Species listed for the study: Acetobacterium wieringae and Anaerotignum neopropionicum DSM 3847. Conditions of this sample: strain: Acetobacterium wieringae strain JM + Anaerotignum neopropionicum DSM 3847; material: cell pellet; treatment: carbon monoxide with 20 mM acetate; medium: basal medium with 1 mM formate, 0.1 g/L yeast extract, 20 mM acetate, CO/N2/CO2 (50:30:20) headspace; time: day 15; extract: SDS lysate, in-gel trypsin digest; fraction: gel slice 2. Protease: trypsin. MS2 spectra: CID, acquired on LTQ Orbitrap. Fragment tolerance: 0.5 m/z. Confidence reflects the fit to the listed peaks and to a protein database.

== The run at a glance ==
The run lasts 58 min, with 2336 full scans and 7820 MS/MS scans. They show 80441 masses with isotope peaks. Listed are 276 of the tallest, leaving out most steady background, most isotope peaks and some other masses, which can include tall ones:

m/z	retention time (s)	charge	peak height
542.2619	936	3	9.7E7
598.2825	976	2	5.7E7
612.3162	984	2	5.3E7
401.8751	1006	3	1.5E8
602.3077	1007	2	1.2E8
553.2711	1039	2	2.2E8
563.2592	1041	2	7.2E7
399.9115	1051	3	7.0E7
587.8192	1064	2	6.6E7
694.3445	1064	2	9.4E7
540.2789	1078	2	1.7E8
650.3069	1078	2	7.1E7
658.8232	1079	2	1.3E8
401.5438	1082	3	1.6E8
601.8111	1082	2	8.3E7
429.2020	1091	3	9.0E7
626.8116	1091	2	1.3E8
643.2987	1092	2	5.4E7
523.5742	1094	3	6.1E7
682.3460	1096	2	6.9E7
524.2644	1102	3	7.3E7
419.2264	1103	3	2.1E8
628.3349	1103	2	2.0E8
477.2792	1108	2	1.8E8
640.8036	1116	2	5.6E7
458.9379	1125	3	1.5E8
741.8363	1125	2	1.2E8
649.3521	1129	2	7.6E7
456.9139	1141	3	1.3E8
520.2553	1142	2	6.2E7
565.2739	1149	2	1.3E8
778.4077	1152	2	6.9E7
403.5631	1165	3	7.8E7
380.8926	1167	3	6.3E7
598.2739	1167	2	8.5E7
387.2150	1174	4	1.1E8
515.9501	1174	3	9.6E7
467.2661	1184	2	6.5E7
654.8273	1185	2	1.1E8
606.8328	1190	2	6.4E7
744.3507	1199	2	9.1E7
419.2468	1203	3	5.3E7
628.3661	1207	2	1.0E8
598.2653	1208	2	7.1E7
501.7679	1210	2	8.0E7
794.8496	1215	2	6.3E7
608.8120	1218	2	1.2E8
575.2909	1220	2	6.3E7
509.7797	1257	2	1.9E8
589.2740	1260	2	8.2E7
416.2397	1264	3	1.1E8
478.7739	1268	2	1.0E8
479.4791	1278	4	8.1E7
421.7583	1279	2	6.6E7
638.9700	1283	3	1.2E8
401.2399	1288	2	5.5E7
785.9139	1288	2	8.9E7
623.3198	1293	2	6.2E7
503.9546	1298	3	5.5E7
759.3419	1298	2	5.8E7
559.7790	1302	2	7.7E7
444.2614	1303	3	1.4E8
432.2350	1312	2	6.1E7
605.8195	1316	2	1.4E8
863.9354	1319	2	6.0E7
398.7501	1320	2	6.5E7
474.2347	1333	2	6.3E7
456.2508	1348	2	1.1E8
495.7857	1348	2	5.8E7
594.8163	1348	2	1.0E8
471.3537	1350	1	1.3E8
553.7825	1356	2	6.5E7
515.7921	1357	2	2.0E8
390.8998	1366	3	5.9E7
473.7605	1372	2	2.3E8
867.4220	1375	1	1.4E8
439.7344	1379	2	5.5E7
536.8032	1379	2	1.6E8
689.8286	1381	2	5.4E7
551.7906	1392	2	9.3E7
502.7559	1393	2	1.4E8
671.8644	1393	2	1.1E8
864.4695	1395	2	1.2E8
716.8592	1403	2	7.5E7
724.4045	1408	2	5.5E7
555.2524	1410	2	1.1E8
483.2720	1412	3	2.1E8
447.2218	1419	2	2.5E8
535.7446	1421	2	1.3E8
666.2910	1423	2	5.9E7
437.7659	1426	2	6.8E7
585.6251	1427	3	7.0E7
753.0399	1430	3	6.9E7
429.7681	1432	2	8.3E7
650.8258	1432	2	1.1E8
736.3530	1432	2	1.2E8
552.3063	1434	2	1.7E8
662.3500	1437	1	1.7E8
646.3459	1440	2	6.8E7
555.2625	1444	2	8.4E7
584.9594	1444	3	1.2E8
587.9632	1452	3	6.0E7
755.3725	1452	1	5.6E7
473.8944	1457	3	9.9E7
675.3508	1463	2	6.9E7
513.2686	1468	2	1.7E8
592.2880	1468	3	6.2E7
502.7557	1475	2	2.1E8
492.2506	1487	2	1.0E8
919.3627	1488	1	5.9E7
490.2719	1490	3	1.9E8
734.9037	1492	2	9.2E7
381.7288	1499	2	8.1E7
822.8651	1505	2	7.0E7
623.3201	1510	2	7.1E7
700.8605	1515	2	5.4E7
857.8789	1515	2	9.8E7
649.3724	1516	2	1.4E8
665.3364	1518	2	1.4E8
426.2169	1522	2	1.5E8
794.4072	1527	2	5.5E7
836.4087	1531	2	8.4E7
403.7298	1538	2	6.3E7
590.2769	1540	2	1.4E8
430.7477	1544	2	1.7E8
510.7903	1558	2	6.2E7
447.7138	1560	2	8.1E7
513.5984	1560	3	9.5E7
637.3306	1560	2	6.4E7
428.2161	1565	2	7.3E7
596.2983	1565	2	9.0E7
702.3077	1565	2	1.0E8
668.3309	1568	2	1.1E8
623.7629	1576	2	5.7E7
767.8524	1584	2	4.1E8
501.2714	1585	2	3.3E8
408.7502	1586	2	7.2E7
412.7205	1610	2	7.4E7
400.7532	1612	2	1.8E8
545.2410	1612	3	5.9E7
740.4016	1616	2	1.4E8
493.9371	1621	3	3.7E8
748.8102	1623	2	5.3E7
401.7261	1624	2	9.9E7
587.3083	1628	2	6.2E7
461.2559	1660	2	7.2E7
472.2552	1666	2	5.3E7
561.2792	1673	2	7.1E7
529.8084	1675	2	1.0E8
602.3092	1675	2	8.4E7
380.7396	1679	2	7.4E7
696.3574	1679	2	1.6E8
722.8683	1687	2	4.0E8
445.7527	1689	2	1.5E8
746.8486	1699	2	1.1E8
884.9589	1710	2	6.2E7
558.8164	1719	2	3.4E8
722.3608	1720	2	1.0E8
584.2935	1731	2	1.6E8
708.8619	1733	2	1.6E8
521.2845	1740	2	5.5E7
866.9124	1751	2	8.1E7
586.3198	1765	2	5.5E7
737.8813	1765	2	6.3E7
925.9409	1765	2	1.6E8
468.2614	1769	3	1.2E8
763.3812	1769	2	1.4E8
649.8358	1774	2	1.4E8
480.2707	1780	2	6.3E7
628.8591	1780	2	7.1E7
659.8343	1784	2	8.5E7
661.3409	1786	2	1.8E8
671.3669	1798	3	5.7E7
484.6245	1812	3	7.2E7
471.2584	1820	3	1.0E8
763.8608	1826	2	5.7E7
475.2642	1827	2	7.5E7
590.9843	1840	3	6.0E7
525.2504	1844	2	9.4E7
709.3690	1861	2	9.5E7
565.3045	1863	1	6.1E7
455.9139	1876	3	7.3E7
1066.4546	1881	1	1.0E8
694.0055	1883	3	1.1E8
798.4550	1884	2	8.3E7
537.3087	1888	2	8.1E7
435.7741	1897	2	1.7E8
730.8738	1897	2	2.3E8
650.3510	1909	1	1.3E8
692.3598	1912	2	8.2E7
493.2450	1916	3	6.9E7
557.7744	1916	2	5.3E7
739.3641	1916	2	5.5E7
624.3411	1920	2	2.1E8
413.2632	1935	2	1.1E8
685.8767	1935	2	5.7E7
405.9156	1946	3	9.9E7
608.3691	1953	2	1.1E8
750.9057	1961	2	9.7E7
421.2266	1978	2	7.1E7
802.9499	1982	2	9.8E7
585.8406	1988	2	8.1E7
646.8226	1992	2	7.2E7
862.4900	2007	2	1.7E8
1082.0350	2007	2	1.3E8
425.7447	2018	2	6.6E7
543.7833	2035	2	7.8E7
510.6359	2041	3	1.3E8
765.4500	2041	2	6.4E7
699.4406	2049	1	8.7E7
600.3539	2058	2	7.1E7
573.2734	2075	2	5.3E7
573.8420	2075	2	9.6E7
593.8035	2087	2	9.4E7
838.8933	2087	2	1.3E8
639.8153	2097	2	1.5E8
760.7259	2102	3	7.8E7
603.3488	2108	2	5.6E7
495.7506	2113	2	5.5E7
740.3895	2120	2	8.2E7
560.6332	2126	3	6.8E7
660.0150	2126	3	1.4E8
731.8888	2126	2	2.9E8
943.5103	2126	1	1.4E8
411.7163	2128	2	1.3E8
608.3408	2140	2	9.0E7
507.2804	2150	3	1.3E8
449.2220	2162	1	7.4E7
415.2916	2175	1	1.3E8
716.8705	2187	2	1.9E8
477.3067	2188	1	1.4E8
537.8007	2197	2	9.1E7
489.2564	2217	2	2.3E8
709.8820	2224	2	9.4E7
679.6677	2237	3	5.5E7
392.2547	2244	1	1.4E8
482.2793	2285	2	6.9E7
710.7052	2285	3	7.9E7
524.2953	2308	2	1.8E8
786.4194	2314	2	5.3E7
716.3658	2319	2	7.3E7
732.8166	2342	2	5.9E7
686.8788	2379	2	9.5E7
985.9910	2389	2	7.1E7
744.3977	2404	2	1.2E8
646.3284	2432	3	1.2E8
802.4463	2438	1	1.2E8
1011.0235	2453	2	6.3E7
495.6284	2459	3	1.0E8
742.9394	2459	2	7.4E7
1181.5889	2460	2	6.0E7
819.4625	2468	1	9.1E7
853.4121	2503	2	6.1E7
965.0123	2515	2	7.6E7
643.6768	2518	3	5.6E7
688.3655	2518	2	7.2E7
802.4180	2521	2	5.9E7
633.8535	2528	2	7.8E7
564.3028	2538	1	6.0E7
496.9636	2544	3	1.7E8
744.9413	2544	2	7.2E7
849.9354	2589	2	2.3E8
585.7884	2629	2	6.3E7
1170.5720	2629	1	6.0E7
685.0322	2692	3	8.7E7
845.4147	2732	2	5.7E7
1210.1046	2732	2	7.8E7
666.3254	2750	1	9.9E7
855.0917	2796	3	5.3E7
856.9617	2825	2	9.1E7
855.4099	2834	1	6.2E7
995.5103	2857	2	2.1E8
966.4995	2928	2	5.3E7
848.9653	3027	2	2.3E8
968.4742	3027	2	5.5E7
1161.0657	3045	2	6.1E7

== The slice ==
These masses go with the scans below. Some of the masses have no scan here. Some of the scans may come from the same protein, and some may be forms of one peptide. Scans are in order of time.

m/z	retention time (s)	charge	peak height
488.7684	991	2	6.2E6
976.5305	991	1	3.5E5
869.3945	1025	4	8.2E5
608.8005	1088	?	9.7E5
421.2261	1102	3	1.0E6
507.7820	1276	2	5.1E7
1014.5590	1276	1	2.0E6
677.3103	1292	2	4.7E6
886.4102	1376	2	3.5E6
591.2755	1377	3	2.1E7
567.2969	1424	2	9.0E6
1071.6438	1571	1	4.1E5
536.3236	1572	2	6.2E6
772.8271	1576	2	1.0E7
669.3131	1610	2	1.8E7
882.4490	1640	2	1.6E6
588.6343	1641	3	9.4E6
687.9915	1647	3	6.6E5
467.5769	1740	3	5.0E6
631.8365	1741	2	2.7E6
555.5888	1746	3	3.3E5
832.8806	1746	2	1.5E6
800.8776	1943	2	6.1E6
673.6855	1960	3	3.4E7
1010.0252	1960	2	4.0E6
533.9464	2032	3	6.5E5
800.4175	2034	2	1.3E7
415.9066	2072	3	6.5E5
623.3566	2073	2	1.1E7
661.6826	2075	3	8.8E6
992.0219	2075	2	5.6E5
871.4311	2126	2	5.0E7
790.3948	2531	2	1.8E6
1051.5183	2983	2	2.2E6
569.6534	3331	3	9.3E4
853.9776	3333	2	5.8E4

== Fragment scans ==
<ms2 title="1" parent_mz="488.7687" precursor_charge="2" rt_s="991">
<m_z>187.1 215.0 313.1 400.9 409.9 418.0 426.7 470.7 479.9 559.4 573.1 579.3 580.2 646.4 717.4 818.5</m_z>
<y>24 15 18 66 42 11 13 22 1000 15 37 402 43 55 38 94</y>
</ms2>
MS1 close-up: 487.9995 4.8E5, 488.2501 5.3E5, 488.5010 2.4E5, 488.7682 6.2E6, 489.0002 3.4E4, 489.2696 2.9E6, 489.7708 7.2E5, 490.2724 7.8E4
Likeliest peptide: SATASIEVAK, 90%
From: Copper amine oxidase-like N-terminal domain-containing protein (CLNEO_01590, A0A136WHZ4, Anaerotignum neopropionicum)
Fragment assignments: 646.4 [y6]; 717.4 [y7]; 818.5 [y8]; 409.9 [y8^2]; 400.9 [y8-18^2]; 313.1 [b4-18]; 479.9 [prec-18^2]

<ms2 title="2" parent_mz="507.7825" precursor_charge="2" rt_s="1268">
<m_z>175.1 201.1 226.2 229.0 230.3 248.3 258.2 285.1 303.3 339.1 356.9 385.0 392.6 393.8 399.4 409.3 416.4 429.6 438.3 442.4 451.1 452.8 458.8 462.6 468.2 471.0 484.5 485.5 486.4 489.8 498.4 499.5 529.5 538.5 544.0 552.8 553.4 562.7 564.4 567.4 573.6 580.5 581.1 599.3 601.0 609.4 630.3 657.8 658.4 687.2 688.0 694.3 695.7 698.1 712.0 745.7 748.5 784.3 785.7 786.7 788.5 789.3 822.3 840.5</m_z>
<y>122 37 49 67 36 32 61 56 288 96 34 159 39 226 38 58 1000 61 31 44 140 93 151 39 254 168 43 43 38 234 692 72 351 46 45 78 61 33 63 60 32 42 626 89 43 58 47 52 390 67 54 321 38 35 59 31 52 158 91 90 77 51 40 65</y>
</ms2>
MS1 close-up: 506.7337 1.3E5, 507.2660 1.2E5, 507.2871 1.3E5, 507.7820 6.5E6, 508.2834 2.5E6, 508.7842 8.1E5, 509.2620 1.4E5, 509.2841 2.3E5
Likeliest peptide: EVQEILQR, 99%
From: ATP synthase subunit beta (atpD_2, A0A1F2PFQ4, Acetobacterium wieringae)
Fragment assignments: 175.1 [y1]; 303.3 [y2]; 416.4 [y3]; 529.5 [y4]; 658.4 [y5]; 393.8 [y6^2]; 599.3 [b5]; 840.5 [b7]; 399.4 [y3-17]; 385.0 [y6-18^2]; 339.1 [b3-18]; 468.2 [b4-18]; 201.1 [a2]; 498.4 [prec-18^2]

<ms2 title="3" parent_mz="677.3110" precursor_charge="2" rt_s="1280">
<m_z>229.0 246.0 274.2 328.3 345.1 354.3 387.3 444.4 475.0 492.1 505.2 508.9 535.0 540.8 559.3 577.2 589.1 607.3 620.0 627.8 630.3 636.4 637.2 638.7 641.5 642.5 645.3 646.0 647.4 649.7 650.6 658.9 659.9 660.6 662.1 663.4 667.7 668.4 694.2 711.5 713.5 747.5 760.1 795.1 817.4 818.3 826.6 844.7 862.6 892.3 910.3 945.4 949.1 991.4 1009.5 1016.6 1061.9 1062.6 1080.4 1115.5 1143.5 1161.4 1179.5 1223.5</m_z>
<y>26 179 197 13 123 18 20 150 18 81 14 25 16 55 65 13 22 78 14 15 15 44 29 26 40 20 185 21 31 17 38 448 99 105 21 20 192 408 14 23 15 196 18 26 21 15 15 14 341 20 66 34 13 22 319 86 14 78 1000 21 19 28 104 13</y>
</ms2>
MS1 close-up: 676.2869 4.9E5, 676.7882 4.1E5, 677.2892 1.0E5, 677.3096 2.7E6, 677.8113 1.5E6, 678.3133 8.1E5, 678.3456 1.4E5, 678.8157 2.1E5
Likeliest peptide: C(cam)IAM(ox)DSTDGLVR, 99%
From: ATP synthase subunit beta (atpD_2, A0A1F2PFQ4, Acetobacterium wieringae)
Fragment assignments: 387.3 [y3]; 444.4 [y4]; 559.3 [y5]; 660.6 [y6]; 747.5 [y7]; 862.6 [y8]; 1009.5 [y9]; 540.8 [y10^2]; 345.1 [b3]; 492.1 [b4]; 607.3 [b5]; 910.3 [b8]; 1179.5 [b11]; 991.4 [y9-18]; 589.1 [b5-18]; 892.3 [b8-18]; 1161.4 [b11-18]; 246.0 [a2]; 274.2 [y2 or b2]; 1080.4 [y10 or b10]; 668.4 [prec-18^2]

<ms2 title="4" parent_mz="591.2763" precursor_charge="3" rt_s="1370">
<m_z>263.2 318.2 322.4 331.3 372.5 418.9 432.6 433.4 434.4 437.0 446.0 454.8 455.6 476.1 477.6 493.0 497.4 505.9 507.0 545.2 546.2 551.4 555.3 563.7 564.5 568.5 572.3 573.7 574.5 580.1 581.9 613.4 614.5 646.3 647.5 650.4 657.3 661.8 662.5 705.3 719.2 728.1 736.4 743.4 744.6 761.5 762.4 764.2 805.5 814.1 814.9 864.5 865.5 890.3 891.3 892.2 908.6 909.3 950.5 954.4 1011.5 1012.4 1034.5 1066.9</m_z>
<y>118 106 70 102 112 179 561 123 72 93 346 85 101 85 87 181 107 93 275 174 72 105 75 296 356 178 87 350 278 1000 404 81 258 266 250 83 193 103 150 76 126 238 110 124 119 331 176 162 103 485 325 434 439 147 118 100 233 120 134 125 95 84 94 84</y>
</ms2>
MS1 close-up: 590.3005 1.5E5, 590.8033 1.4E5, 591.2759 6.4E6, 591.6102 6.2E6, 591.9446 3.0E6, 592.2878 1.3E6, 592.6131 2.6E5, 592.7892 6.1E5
Likeliest peptide: VKDGGDYEFDTINGNK, 90%
From: Copper amine oxidase-like N-terminal domain-containing protein (CLNEO_01590, A0A136WHZ4, Anaerotignum neopropionicum)
Fragment assignments: 318.2 [y3]; 545.2 [y5]; 646.3 [y6]; 761.5 [y7]; 908.6 [y8]; 454.8 [y8^2]; 572.3 [b6]; 864.5 [b8]; 1011.5 [b9]; 614.5 [b11^2]; 728.1 [b13^2]; 497.4 [b9-18^2]; 432.6 [b8^2 or y4]; 546.2 [y5 13C]; 762.4 [y7 13C]

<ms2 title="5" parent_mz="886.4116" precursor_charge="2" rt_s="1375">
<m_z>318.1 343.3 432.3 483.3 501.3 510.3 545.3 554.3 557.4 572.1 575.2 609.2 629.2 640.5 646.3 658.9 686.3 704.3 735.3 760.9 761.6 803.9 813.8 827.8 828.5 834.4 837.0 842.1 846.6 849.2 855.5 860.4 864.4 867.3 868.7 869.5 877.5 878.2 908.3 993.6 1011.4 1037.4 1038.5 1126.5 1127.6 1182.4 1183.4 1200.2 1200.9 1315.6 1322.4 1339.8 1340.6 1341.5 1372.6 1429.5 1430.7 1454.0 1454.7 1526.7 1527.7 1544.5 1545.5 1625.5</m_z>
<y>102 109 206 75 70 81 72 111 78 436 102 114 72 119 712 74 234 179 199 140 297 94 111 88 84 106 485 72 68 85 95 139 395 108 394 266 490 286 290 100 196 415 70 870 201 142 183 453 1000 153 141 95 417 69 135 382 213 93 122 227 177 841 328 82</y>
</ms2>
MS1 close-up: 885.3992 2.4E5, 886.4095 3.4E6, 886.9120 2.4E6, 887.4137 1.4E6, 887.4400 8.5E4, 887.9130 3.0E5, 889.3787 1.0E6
Same neutral mass as scan 4, at another charge and at about the same time. Recurring here: that scan's b6, b8, b9, y3, y5, y6, y7 and y8.
Likeliest peptide: VKDGGDYEFDTINGNK, 99%
From: Copper amine oxidase-like N-terminal domain-containing protein (CLNEO_01590, A0A136WHZ4, Anaerotignum neopropionicum)
Fragment assignments: 318.1 [y3]; 432.3 [y4]; 545.3 [y5]; 646.3 [y6]; 761.6 [y7]; 908.3 [y8]; 1037.4 [y9]; 1200.9 [y10]; 1315.6 [y11]; 1372.6 [y12]; 1429.5 [y13]; 1544.5 [y14]; 837.0 [y15^2]; 343.3 [b3]; 572.1 [b6]; 735.3 [b7]; 864.4 [b8]; 1011.4 [b9]; 1126.5 [b10]; 1340.6 [b12]; 1454.7 [b13]; 1625.5 [b15]; 629.2 [y6-17]; 1182.4 [y10-18]; 554.3 [b6-18]; 846.6 [b8-18]; 877.5 [prec-18^2]; 878.2 [prec-17^2]; 1038.5 [y9 13C]; 1127.6 [b10 13C]; 1341.5 [b12 13C]; 1430.7 [y13 13C]; 1545.5 [y14 13C]

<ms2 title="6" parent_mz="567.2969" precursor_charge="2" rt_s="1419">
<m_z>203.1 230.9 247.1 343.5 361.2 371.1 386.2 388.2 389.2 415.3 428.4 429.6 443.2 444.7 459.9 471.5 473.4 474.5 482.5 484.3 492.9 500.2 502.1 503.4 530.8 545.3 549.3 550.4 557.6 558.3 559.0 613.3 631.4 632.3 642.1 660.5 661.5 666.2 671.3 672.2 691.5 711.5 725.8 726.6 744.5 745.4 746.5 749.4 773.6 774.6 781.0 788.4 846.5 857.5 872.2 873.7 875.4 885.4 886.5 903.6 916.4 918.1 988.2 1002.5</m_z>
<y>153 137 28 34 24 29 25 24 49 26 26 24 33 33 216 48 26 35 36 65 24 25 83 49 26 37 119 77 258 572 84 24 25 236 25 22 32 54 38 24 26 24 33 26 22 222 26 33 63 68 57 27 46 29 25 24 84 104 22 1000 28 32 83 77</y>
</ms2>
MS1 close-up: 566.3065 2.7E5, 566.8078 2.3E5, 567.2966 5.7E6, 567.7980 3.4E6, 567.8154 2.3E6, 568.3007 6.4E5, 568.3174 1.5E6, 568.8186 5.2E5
Likeliest peptide: MVGTIEDAVAK, 99%
From: ATP synthase subunit beta (atpD_2, A0A1F2PFQ4, Acetobacterium wieringae)
Fragment assignments: 388.2 [y4]; 632.3 [y6]; 745.4 [y7]; 846.5 [y8]; 903.6 [y9]; 1002.5 [y10]; 389.2 [b4]; 631.4 [b6]; 916.4 [b9]; 885.4 [y9-18]; 484.3 [b5-18]; 613.3 [b6-18]; 203.1 [a2]; 361.2 [a4]; 502.1 [y10^2 or b5]; 558.3 [prec-18^2]; 559.0 [prec-17^2]; 746.5 [y7 13C]

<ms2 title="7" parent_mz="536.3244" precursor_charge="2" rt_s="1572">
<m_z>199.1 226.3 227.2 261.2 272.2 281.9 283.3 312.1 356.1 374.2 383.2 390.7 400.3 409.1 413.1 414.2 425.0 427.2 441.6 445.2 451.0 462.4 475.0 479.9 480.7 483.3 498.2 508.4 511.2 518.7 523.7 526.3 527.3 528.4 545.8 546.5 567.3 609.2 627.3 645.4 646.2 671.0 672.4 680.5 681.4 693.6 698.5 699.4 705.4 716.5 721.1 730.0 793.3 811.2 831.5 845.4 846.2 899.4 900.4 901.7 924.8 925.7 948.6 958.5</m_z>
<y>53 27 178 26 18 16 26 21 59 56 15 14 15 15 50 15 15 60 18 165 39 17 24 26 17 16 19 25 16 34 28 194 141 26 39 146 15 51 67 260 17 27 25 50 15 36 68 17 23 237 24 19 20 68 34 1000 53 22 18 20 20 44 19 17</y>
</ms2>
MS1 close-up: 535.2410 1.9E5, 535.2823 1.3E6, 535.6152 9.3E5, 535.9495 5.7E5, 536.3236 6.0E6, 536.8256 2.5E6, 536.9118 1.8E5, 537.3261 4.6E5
Likeliest peptide: ILEAVTAINK, 99%
From: Acetolactate synthase (ilvB, A0ABY6HDN5, Acetobacterium wieringae)
Fragment assignments: 261.2 [y2]; 374.2 [y3]; 445.2 [y4]; 546.5 [y5]; 645.4 [y6]; 716.5 [y7]; 845.4 [y8]; 479.9 [y9^2]; 227.2 [b2]; 526.3 [b5]; 925.7 [b9]; 508.4 [b5-18]; 609.2 [b6-18]; 680.5 [b7-18]; 199.1 [a2]; 646.2 [y6 13C]; 681.4 [b7-18 13C]; 846.2 [y8 13C]

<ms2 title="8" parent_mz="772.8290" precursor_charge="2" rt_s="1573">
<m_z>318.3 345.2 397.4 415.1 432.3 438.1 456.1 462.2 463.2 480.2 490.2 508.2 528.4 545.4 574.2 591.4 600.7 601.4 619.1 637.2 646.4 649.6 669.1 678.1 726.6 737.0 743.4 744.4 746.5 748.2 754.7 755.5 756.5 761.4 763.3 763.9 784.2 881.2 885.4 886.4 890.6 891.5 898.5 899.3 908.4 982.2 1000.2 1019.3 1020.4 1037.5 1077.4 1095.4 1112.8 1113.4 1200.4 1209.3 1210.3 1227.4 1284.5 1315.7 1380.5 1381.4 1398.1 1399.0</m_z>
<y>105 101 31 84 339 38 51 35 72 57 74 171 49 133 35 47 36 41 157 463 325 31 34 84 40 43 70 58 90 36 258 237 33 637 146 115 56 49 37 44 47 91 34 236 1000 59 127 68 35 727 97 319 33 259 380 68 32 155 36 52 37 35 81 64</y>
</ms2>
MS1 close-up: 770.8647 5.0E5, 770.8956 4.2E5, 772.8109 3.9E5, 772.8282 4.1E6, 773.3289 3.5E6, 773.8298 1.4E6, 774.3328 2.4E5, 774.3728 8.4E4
Against scan 4, this peptide measures about 227.16 Da lighter. Shared peaks include scan 4's y3, y5, y6, y7 and y8. Moved by the same mass: scan 4's b6 to 345.2 (b4 here), b8 to 637.2 (b6 here), b9 to 784.2 (b7 here).
Likeliest peptide: DGGDYEFDTINGNK, 99%
From: Copper amine oxidase-like N-terminal domain-containing protein (CLNEO_01590, A0A136WHZ4, Anaerotignum neopropionicum)
Fragment assignments: 318.3 [y3]; 432.3 [y4]; 545.4 [y5]; 646.4 [y6]; 761.4 [y7]; 908.4 [y8]; 1037.5 [y9]; 1200.4 [y10]; 1315.7 [y11]; 345.2 [b4]; 508.2 [b5]; 637.2 [b6]; 784.2 [b7]; 899.3 [b8]; 1000.2 [b9]; 1113.4 [b10]; 1227.4 [b11]; 1284.5 [b12]; 415.1 [y4-17]; 528.4 [y5-17]; 743.4 [y7-18]; 890.6 [y8-18]; 891.5 [y8-17]; 678.1 [y12-18^2]; 490.2 [b5-18]; 619.1 [b6-18]; 881.2 [b8-18]; 1095.4 [b10-18]; 1380.5 [b13-18]; 480.2 [a5]; 763.9 [prec-18^2]

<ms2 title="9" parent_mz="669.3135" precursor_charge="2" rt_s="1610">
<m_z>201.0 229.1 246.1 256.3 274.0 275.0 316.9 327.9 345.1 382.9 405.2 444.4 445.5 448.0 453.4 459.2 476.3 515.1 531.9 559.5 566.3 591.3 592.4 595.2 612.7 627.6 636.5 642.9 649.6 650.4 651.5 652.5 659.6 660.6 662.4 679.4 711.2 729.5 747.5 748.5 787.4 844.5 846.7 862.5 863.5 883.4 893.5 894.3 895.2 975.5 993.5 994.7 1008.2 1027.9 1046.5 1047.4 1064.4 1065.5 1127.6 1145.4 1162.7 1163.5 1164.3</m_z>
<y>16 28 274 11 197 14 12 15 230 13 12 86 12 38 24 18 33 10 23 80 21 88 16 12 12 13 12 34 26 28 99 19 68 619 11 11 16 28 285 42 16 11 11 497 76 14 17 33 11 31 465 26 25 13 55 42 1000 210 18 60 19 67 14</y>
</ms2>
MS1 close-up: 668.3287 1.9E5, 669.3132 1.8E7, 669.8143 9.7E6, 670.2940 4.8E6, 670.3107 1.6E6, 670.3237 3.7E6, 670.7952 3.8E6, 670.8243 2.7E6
Relative to scan 3, this peptide measures about 16.00 Da lighter. Recurring here: scan 3's b3, y4, y5, y7 and y8. Moved by the same mass: scan 3's b4 to 476.3, b5 to 591.3, b8 to 894.3, b11 to 1163.5, y9 to 993.5.
Likeliest peptide: C(cam)IAMDSTDGLVR, 99%
From: ATP synthase subunit beta (atpD_2, A0A1F2PFQ4, Acetobacterium wieringae)
Fragment assignments: 444.4 [y4]; 559.5 [y5]; 747.5 [y7]; 862.5 [y8]; 993.5 [y9]; 345.1 [b3]; 476.3 [b4]; 591.3 [b5]; 894.3 [b8]; 1163.5 [b11]; 729.5 [y7-18]; 975.5 [y9-18]; 1145.4 [b11-18]; 246.1 [a2]; 650.4 [a6]; 274.0 [b2 or y2]; 1064.4 [y10 or b10]; 445.5 [y4 13C]; 592.4 [b5 13C]; 748.5 [y7 13C]; 863.5 [y8 13C]; 895.2 [b8 13C]; 994.7 [y9 13C]; 1164.3 [b11 13C]

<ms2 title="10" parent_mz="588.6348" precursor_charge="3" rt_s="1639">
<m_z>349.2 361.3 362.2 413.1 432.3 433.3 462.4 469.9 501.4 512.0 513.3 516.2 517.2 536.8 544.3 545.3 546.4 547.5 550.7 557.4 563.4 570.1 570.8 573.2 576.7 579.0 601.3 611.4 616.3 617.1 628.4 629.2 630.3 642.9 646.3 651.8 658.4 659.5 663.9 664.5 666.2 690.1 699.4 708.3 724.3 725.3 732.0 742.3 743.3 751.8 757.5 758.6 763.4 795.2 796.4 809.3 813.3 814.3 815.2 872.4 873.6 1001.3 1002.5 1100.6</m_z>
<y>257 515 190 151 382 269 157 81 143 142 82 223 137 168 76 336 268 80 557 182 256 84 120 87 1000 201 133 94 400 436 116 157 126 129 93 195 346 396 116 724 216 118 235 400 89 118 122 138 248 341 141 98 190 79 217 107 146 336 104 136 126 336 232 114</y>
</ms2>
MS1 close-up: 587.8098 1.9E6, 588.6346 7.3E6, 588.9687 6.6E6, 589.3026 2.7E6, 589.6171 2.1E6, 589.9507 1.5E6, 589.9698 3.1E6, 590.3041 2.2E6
Likeliest peptide: KTVDIAEDEVTTLSDK, 99%
From: Copper amine oxidase-like N-terminal domain-containing protein (CLNEO_01590, A0A136WHZ4, Anaerotignum neopropionicum)
Fragment assignments: 349.2 [y3]; 462.4 [y4]; 563.4 [y5]; 664.5 [y6]; 763.4 [y7]; 557.4 [b5]; 628.4 [b6]; 757.5 [b7]; 872.4 [b8]; 1001.3 [b9]; 501.4 [b9^2]; 1100.6 [b10]; 550.7 [b10^2]; 601.3 [b11^2]; 708.3 [b13^2]; 751.8 [b14^2]; 611.4 [b6-17]; 651.8 [b12^2 or y12-18^2]

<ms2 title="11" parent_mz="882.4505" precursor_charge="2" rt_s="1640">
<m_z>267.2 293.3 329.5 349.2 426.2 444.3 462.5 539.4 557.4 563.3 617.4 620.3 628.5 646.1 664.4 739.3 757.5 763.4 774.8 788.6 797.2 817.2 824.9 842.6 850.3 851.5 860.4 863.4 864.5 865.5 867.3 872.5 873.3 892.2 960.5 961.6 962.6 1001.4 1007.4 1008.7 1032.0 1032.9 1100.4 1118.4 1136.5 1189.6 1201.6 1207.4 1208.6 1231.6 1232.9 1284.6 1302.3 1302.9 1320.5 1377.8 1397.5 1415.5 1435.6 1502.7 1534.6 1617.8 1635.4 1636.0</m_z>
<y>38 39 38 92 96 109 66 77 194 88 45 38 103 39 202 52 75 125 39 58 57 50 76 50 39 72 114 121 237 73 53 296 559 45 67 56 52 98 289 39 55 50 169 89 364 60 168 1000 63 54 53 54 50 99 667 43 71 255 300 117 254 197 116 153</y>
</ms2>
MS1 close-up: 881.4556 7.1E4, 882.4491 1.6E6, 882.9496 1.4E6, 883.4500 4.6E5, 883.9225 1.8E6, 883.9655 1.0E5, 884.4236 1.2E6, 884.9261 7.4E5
Same neutral mass as scan 10, at another charge and at about the same time. Recurring here: that scan's b7, b8, b9, b10, y3, y5, y6 and y7.
Likeliest peptide: KTVDIAEDEVTTLSDK, 99%
From: Copper amine oxidase-like N-terminal domain-containing protein (CLNEO_01590, A0A136WHZ4, Anaerotignum neopropionicum)
Fragment assignments: 349.2 [y3]; 563.3 [y5]; 664.4 [y6]; 763.4 [y7]; 892.2 [y8]; 1007.4 [y9]; 1136.5 [y10]; 1207.4 [y11]; 1320.5 [y12]; 1435.6 [y13]; 1534.6 [y14]; 1636.0 [y15]; 444.3 [b4]; 557.4 [b5]; 628.5 [b6]; 757.5 [b7]; 872.5 [b8]; 1001.4 [b9]; 1100.4 [b10]; 1201.6 [b11]; 1415.5 [b13]; 1502.7 [b14]; 1617.8 [b15]; 1118.4 [y10-18]; 1189.6 [y11-18]; 426.2 [b4-18]; 539.4 [b5-18]; 739.3 [b7-18]; 1284.6 [b12-18]; 873.3 [prec-18^2]; 1208.6 [y11 13C]

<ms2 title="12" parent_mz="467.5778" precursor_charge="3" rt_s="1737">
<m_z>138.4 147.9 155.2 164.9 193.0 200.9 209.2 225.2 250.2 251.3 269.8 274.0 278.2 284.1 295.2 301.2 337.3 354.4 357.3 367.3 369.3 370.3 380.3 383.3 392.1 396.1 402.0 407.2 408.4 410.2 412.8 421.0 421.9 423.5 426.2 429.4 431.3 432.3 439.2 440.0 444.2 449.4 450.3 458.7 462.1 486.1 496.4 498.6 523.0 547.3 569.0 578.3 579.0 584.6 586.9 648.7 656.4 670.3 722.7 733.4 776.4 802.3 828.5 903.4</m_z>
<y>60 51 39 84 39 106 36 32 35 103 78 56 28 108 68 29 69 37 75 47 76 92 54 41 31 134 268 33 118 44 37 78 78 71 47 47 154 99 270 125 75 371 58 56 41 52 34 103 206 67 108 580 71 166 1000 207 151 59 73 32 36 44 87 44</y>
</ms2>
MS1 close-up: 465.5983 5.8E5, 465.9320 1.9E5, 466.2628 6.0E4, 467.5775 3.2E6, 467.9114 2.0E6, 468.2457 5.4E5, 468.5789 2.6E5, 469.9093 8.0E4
Likeliest peptide: unassigned

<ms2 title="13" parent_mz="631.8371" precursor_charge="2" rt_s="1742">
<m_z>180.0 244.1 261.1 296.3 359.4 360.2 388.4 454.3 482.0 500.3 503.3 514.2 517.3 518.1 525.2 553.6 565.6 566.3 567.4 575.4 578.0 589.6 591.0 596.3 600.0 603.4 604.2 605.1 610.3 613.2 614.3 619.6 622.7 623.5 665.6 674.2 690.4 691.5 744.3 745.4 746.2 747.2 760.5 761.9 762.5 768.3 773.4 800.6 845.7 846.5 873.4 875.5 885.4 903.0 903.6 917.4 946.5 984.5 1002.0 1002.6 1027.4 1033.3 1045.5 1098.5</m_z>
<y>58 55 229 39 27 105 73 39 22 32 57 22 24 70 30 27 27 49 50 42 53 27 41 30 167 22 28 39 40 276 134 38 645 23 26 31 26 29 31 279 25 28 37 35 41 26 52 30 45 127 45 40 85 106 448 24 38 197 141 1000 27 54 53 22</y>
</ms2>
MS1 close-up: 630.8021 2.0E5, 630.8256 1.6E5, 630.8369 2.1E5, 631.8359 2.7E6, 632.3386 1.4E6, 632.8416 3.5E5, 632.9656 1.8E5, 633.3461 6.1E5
Relative to scan 6, this peptide measures about 129.08 Da heavier. The peaks in common include scan 6's y4, y7, y8, y9 and y10. Moved by the same mass: that scan's b6 to 760.5 (b7 here), b9 to 1045.5 (b10 here).
Likeliest peptide: LM(ox)VGTIEDAVAK, 99%
From: ATP synthase subunit beta (atpD_2, A0A1F2PFQ4, Acetobacterium wieringae)
Fragment assignments: 388.4 [y4]; 503.3 [y5]; 745.4 [y7]; 846.5 [y8]; 903.6 [y9]; 1002.6 [y10]; 575.4 [y11^2]; 261.1 [b2]; 360.2 [b3]; 760.5 [b7]; 875.5 [b8]; 946.5 [b9]; 1045.5 [b10]; 885.4 [y9-18]; 984.5 [y10-18]; 500.3 [b5-18]; 613.2 [b6-18]; 1098.5 [b11-18]; 622.7 [prec-18^2]

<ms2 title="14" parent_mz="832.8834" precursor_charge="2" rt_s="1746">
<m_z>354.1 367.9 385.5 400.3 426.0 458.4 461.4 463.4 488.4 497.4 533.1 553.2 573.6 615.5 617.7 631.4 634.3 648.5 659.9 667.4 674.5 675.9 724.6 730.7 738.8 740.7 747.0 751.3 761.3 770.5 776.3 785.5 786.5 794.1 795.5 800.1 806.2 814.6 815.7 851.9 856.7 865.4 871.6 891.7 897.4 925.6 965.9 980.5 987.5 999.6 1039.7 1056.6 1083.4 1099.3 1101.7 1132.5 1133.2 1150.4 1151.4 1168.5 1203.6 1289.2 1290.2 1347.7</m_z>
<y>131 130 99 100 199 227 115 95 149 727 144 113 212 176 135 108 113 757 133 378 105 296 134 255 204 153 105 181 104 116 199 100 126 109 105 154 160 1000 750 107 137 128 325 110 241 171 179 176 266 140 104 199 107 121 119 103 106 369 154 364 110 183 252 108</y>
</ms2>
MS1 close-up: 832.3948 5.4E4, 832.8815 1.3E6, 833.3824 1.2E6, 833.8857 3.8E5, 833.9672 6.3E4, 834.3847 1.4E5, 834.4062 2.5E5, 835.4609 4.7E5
Likeliest peptide: TSLC(cam)FGQMNEPPGAR, 99%
From: ATP synthase subunit beta (atpD_2, A0A1F2PFQ4, Acetobacterium wieringae)
Fragment assignments: 400.3 [y4]; 497.4 [y5]; 871.6 [y8]; 999.6 [y9]; 1056.6 [y10]; 1203.6 [y11]; 925.6 [b8]; 1168.5 [b10]; 648.5 [b6-18]; 1150.4 [b10-18]; 1039.7 [b9 or y10-17]; 1151.4 [b10-18 13C]

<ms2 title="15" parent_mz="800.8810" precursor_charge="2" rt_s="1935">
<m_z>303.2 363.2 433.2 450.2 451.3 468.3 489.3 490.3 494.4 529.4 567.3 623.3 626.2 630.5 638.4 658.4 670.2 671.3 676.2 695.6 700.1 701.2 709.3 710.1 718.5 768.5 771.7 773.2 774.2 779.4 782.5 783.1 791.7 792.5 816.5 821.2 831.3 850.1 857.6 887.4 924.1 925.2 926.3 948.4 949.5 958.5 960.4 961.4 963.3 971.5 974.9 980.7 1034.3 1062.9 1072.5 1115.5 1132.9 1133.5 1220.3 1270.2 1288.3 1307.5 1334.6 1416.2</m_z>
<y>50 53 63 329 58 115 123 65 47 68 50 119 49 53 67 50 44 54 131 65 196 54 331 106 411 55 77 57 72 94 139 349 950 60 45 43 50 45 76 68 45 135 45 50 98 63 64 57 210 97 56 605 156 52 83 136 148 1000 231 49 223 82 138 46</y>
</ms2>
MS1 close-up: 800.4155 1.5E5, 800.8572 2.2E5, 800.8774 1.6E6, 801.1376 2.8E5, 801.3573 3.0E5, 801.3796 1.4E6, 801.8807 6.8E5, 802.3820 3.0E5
Likeliest peptide: AIKTDFDGDAVSNTF, 99%
From: Copper amine oxidase-like N-terminal domain-containing protein (CLNEO_01590, A0A136WHZ4, Anaerotignum neopropionicum)
Fragment assignments: 468.3 [y4]; 638.4 [y6]; 925.2 [y9]; 1072.5 [y10]; 1288.3 [y12]; 676.2 [b6]; 963.3 [b9]; 1034.3 [b10]; 1133.5 [b11]; 1220.3 [b12]; 1334.6 [b13]; 718.5 [b14^2]; 1270.2 [y12-18]; 773.2 [b7-18]; 774.2 [b7-17]; 831.3 [b8-17]; 1115.5 [b11-18]; 709.3 [y13^2 or b14-18^2]; 791.7 [prec-18^2]; 926.3 [y9 13C]

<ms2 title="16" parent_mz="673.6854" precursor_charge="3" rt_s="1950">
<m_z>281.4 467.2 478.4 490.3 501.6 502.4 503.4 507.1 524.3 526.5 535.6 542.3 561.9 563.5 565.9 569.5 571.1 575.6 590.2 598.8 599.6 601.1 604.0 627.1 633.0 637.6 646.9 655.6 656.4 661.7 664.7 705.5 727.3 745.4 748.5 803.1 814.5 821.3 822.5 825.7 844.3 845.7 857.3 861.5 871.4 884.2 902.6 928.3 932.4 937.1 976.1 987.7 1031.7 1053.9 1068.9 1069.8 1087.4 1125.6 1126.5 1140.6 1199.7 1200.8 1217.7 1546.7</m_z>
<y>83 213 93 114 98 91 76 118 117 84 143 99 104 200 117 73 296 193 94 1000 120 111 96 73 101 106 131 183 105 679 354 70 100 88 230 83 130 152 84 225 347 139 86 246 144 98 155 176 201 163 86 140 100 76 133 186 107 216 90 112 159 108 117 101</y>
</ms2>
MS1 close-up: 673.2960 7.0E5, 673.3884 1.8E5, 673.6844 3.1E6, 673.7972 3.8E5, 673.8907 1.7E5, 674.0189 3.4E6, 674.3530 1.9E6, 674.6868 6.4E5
Likeliest peptide: NKDFSGVIAGTDSPELQLK, 90%
From: Copper amine oxidase-like N-terminal domain-containing protein (CLNEO_01590, A0A136WHZ4, Anaerotignum neopropionicum)
Fragment assignments: 501.6 [y4]; 727.3 [y6]; 814.5 [y7]; 748.5 [b7]; 861.5 [b8]; 932.4 [b9]; 467.2 [b9^2]; 646.9 [b13^2]; 937.1 [b18^2]; 705.5 [y14-18^2]; 844.3 [b8-17]

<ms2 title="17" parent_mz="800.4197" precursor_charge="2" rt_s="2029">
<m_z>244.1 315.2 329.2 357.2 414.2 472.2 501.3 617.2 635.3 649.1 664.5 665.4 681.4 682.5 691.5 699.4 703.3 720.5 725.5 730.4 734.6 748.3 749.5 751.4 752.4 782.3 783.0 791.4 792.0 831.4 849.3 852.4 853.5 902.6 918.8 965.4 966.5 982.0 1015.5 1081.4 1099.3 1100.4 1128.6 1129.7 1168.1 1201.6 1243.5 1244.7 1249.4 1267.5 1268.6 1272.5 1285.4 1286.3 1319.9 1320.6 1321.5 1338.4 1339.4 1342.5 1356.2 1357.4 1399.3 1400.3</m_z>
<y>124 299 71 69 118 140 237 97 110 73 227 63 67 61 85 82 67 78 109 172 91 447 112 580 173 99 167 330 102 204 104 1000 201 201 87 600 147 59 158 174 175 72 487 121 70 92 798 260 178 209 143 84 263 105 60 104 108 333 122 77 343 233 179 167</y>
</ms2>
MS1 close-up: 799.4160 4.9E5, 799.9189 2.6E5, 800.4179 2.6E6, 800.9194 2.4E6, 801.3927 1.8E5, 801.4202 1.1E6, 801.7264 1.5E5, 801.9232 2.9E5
Likeliest peptide: VTGVDYLTSYSVAPK, 99%
From: Copper amine oxidase-like N-terminal domain-containing protein (CLNEO_01590, A0A136WHZ4, Anaerotignum neopropionicum)
Fragment assignments: 244.1 [y2]; 315.2 [y3]; 414.2 [y4]; 501.3 [y5]; 664.5 [y6]; 751.4 [y7]; 852.4 [y8]; 965.4 [y9]; 1128.6 [y10]; 1243.5 [y11]; 1342.5 [y12]; 357.2 [b4]; 472.2 [b5]; 635.3 [b6]; 748.3 [b7]; 849.3 [b8]; 1099.3 [b10]; 1285.4 [b12]; 617.2 [b6-18]; 730.4 [b7-18]; 831.4 [b8-18]; 1081.4 [b10-18]; 1267.5 [b12-18]; 1338.4 [b13-18]; 329.2 [a4]; 791.4 [prec-18^2]; 665.4 [y6 13C]; 752.4 [y7 13C]; 853.5 [y8 13C]; 966.5 [y9 13C]; 1100.4 [b10 13C]; 1129.7 [y10 13C]; 1268.6 [b12-18 13C]; 1286.3 [b12 13C]; 1339.4 [b13-18 13C]

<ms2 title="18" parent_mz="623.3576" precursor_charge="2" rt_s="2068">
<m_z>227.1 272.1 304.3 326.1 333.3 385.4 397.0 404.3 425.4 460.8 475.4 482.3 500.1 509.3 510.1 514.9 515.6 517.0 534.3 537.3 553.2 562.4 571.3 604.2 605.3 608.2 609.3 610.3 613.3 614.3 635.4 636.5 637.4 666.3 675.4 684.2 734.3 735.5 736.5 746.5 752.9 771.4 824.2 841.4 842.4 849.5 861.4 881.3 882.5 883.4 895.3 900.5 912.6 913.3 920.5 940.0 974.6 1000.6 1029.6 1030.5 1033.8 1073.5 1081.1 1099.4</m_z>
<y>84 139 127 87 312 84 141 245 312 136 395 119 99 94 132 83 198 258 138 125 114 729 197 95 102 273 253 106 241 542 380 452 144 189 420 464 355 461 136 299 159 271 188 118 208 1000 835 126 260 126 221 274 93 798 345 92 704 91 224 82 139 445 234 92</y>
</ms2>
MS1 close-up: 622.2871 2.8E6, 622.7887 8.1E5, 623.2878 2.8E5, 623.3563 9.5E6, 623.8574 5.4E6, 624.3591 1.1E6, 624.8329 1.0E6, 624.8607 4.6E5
Likeliest peptide: TAVLDALSAASVK, 99%
From: Copper amine oxidase-like N-terminal domain-containing protein (CLNEO_01590, A0A136WHZ4, Anaerotignum neopropionicum)
Fragment assignments: 333.3 [y3]; 404.3 [y4]; 475.4 [y5]; 562.4 [y6]; 675.4 [y7]; 746.5 [y8]; 861.4 [y9]; 974.6 [y10]; 1073.5 [y11]; 272.1 [b3]; 385.4 [b4]; 500.1 [b5]; 571.3 [b6]; 684.2 [b7]; 771.4 [b8]; 842.4 [b9]; 913.3 [b10]; 1000.6 [b11]; 482.3 [b5-18]; 666.3 [b7-18]; 614.3 [prec-18^2]

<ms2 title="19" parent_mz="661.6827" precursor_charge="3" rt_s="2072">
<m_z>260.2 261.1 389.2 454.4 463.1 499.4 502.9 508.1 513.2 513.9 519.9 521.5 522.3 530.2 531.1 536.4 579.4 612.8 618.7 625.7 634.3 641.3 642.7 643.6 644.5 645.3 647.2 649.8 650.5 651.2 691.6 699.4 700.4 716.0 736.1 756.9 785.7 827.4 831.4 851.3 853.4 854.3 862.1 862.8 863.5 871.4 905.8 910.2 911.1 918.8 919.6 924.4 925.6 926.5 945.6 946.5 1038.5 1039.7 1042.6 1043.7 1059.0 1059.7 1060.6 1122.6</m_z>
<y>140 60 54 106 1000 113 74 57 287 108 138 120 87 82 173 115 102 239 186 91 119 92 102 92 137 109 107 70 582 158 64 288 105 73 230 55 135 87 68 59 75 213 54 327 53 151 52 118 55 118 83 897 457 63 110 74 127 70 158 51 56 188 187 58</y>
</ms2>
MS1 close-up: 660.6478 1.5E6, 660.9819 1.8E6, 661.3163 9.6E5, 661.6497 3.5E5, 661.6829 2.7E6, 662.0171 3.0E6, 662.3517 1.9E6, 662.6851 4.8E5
Likeliest peptide: IKTAVGNFNNPQYFELK, 99%
From: Copper amine oxidase-like N-terminal domain-containing protein (CLNEO_01590, A0A136WHZ4, Anaerotignum neopropionicum)
Fragment assignments: 260.2 [y2]; 389.2 [y3]; 536.4 [y4]; 699.4 [y5]; 827.4 [y6]; 924.4 [y7]; 463.1 [y7^2]; 1038.5 [y8]; 519.9 [y8^2]; 650.5 [y10^2]; 736.1 [y12^2]; 785.7 [y13^2]; 871.4 [y15^2]; 513.2 [b5]; 831.4 [b8]; 945.6 [b9]; 1059.7 [b10]; 530.2 [b10^2]; 862.8 [b15^2]; 853.4 [b15-18^2]; 910.2 [b16-18^2]; 700.4 [y5 13C]; 946.5 [b9 13C]; 1039.7 [y8 13C]

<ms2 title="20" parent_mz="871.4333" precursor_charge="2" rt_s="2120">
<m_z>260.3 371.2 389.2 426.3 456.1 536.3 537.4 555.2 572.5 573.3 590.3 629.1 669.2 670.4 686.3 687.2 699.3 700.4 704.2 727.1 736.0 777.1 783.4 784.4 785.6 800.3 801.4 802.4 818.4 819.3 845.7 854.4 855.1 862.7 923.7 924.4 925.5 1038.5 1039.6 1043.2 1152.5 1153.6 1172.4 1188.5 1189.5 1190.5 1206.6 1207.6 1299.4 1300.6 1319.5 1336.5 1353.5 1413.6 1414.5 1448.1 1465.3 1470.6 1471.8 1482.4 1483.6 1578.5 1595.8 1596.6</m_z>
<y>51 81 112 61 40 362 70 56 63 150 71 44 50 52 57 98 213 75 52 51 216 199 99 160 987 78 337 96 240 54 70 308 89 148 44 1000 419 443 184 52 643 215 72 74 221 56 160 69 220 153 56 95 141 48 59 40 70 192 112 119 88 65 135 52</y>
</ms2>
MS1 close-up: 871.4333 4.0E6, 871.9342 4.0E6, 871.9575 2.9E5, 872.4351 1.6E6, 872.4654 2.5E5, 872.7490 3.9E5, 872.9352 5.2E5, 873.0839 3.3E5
Relative to scan 19, this peptide measures about 241.17 Da lighter. Recurring here: that scan's y2, y3, y4, y5, y7, y8, y12^2 and y13^2. Shifted by that mass: that scan's b8 to 590.3 (b6 here), b9 to 704.2 (b7 here), b10 to 818.4 (b8 here).
Likeliest peptide: TAVGNFNNPQYFELK, 99%
From: Copper amine oxidase-like N-terminal domain-containing protein (CLNEO_01590, A0A136WHZ4, Anaerotignum neopropionicum)
Fragment assignments: 260.3 [y2]; 389.2 [y3]; 536.3 [y4]; 699.3 [y5]; 924.4 [y7]; 1038.5 [y8]; 1152.5 [y9]; 1413.6 [y11]; 1470.6 [y12]; 736.0 [y12^2]; 785.6 [y13^2]; 590.3 [b6]; 704.2 [b7]; 818.4 [b8]; 1206.6 [b11]; 1353.5 [b12]; 1595.8 [b14]; 371.2 [y3-18]; 426.3 [b5-17]; 573.3 [b6-17]; 686.3 [b7-18]; 687.2 [b7-17]; 800.3 [b8-18]; 1188.5 [b11-18]; 1189.5 [b11-17]; 1336.5 [b12-17]; 537.4 [y4 13C]; 700.4 [y5 13C]; 819.3 [b8 13C]; 925.5 [y7 13C]; 1039.6 [y8 13C]; 1153.6 [y9 13C]; 1190.5 [b11-17 13C]; 1207.6 [b11 13C]; 1471.8 [y12 13C]; 1596.6 [b14 13C]

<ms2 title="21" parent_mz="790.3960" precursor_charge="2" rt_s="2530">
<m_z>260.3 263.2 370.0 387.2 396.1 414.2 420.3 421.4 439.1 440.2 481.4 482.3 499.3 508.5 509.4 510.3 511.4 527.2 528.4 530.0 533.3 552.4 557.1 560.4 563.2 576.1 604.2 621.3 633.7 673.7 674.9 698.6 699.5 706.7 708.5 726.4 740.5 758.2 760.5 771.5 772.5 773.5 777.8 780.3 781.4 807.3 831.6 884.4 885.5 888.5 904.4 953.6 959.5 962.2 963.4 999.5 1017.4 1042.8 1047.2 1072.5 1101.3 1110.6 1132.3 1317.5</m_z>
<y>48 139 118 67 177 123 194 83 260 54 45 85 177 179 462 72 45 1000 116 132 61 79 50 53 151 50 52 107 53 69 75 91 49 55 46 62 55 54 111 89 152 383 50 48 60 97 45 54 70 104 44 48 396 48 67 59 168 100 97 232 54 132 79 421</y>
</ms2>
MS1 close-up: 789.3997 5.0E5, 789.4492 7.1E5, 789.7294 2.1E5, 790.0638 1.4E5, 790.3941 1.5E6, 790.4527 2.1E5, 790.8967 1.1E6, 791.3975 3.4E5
Likeliest peptide: M(ox)FNVLGEPIDGKPF, 99%
From: ATP synthase subunit beta (atpD_2, A0A1F2PFQ4, Acetobacterium wieringae)
Fragment assignments: 263.2 [y2]; 563.2 [y5]; 773.5 [y7]; 387.2 [y7^2]; 959.5 [y9]; 1072.5 [y10]; 621.3 [b5]; 807.3 [b7]; 904.4 [b8]; 1017.4 [b9]; 1317.5 [b12]; 884.4 [y8-18]; 885.5 [y8-17]; 604.2 [b5-17]; 999.5 [b9-18]; 781.4 [prec-18^2]

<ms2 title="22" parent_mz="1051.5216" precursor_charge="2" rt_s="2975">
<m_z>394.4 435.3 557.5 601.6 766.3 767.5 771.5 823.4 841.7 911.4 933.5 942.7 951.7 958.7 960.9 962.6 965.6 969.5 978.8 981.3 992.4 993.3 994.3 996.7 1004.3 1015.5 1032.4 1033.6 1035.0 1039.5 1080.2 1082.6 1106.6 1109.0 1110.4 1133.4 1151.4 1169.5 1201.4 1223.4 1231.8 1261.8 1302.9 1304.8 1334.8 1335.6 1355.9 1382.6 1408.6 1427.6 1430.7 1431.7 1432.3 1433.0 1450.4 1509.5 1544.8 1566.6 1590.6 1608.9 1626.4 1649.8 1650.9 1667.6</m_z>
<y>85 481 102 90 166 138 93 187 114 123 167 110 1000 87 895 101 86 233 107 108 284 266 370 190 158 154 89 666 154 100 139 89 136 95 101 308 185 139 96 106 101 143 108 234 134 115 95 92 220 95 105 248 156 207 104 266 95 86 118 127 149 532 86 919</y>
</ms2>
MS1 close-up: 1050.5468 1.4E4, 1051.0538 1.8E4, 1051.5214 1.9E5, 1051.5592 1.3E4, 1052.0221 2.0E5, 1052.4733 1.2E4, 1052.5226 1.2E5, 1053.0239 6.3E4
Likeliest peptide: FLSQPFNVAEQFTGTPGVY, 99%
From: ATP synthase subunit beta (atpD_2, A0A1F2PFQ4, Acetobacterium wieringae)
Fragment assignments: 435.3 [y4]; 969.5 [y9]; 1169.5 [y11]; 1382.6 [y13]; 933.5 [b8]; 1004.3 [b9]; 1133.4 [b10]; 1408.6 [b12]; 1509.5 [b13]; 1566.6 [b14]; 1667.6 [b15]; 1151.4 [y11-18]; 1649.8 [b15-18]; 1650.9 [b15-18 13C]

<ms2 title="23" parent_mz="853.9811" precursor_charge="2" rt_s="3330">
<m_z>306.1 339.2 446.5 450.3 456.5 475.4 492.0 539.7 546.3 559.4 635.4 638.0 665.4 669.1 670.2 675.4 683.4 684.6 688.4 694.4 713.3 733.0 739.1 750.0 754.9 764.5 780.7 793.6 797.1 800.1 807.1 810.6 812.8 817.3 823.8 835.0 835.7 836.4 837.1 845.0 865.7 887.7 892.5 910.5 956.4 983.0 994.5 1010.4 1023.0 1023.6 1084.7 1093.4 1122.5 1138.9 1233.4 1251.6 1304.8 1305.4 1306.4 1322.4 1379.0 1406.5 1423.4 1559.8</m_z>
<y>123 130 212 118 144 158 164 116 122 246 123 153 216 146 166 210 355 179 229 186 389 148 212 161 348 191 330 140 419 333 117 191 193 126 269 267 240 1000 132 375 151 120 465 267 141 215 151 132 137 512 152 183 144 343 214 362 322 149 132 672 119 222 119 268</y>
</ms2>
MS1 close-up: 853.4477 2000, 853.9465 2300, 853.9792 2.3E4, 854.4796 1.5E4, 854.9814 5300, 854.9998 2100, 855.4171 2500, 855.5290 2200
Likeliest peptide: TVLIQELINNIATQH, 95%
From: ATP synthase subunit beta (atpD_2, A0A1F2PFQ4, Acetobacterium wieringae)
Fragment assignments: 683.4 [y6]; 797.1 [y7]; 1023.6 [y9]; 1251.6 [b11]; 892.5 [b8-18]; 1304.8 [b12-18]; 910.5 [y8 or b8]; 845.0 [prec-18^2]; 684.6 [y6 13C]

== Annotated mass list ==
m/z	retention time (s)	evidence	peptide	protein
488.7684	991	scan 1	SATASIEVAK	Copper amine oxidase-like N-terminal domain-containing protein (A0A136WHZ4)
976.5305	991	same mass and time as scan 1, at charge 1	SATASIEVAK	Copper amine oxidase-like N-terminal domain-containing protein (A0A136WHZ4)
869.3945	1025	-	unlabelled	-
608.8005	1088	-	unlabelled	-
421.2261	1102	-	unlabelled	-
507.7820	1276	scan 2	EVQEILQR	ATP synthase subunit beta (A0A1F2PFQ4)
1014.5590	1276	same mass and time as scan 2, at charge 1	EVQEILQR	ATP synthase subunit beta (A0A1F2PFQ4)
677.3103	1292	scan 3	C(cam)IAM(ox)DSTDGLVR	ATP synthase subunit beta (A0A1F2PFQ4)
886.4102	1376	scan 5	VKDGGDYEFDTINGNK	Copper amine oxidase-like N-terminal domain-containing protein (A0A136WHZ4)
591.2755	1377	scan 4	VKDGGDYEFDTINGNK	Copper amine oxidase-like N-terminal domain-containing protein (A0A136WHZ4)
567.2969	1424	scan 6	MVGTIEDAVAK	ATP synthase subunit beta (A0A1F2PFQ4)
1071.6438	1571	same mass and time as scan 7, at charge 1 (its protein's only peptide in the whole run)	ILEAVTAINK	ilvB (rests on one peptide)
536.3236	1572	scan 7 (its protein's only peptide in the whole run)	ILEAVTAINK	ilvB (rests on one peptide)
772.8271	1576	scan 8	DGGDYEFDTINGNK	Copper amine oxidase-like N-terminal domain-containing protein (A0A136WHZ4)
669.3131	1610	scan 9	C(cam)IAMDSTDGLVR	ATP synthase subunit beta (A0A1F2PFQ4)
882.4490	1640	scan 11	KTVDIAEDEVTTLSDK	Copper amine oxidase-like N-terminal domain-containing protein (A0A136WHZ4)
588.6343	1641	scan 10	KTVDIAEDEVTTLSDK	Copper amine oxidase-like N-terminal domain-containing protein (A0A136WHZ4)
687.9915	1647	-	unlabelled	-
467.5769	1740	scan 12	unlabelled	-
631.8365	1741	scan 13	LM(ox)VGTIEDAVAK	ATP synthase subunit beta (A0A1F2PFQ4)
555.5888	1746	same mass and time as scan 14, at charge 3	TSLC(cam)FGQMNEPPGAR	ATP synthase subunit beta (A0A1F2PFQ4)
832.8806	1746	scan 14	TSLC(cam)FGQMNEPPGAR	ATP synthase subunit beta (A0A1F2PFQ4)
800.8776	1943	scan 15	AIKTDFDGDAVSNTF	Copper amine oxidase-like N-terminal domain-containing protein (A0A136WHZ4)
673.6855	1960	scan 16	NKDFSGVIAGTDSPELQLK	Copper amine oxidase-like N-terminal domain-containing protein (A0A136WHZ4)
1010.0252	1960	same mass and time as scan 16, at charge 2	NKDFSGVIAGTDSPELQLK	Copper amine oxidase-like N-terminal domain-containing protein (A0A136WHZ4)
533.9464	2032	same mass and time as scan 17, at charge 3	VTGVDYLTSYSVAPK	Copper amine oxidase-like N-terminal domain-containing protein (A0A136WHZ4)
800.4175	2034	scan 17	VTGVDYLTSYSVAPK	Copper amine oxidase-like N-terminal domain-containing protein (A0A136WHZ4)
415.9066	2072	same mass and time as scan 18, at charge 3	TAVLDALSAASVK	Copper amine oxidase-like N-terminal domain-containing protein (A0A136WHZ4)
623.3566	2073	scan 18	TAVLDALSAASVK	Copper amine oxidase-like N-terminal domain-containing protein (A0A136WHZ4)
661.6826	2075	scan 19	IKTAVGNFNNPQYFELK	Copper amine oxidase-like N-terminal domain-containing protein (A0A136WHZ4)
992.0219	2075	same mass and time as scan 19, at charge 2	IKTAVGNFNNPQYFELK	Copper amine oxidase-like N-terminal domain-containing protein (A0A136WHZ4)
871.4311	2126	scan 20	TAVGNFNNPQYFELK	Copper amine oxidase-like N-terminal domain-containing protein (A0A136WHZ4)
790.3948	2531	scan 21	M(ox)FNVLGEPIDGKPF	ATP synthase subunit beta (A0A1F2PFQ4)
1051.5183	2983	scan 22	FLSQPFNVAEQFTGTPGVY	ATP synthase subunit beta (A0A1F2PFQ4)
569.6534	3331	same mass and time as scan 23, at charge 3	TVLIQELINNIATQH	ATP synthase subunit beta (A0A1F2PFQ4)
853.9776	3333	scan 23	TVLIQELINNIATQH	ATP synthase subunit beta (A0A1F2PFQ4)

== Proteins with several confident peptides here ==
- Scans 1, 4, 5, 8, 10, 11, 15, 16, 17, 18, 19 and 20: 10 peptides of Copper amine oxidase-like N-terminal domain-containing protein (CLNEO_01590, A0A136WHZ4, Anaerotignum neopropionicum). These scans cover residues 41-74, 87-99, 218-233, 237-253, 263-278 and 316-340 of its 802 residues.
- Scans 2, 3, 6, 9, 13, 14, 21, 22 and 23: 8 peptides of ATP synthase subunit beta (atpD_2, A0A1F2PFQ4, Acetobacterium wieringae). These scans cover residues 56-67, 90-103, 160-174, 206-220, 364-371, 404-422 and 449-460 of its 466 residues.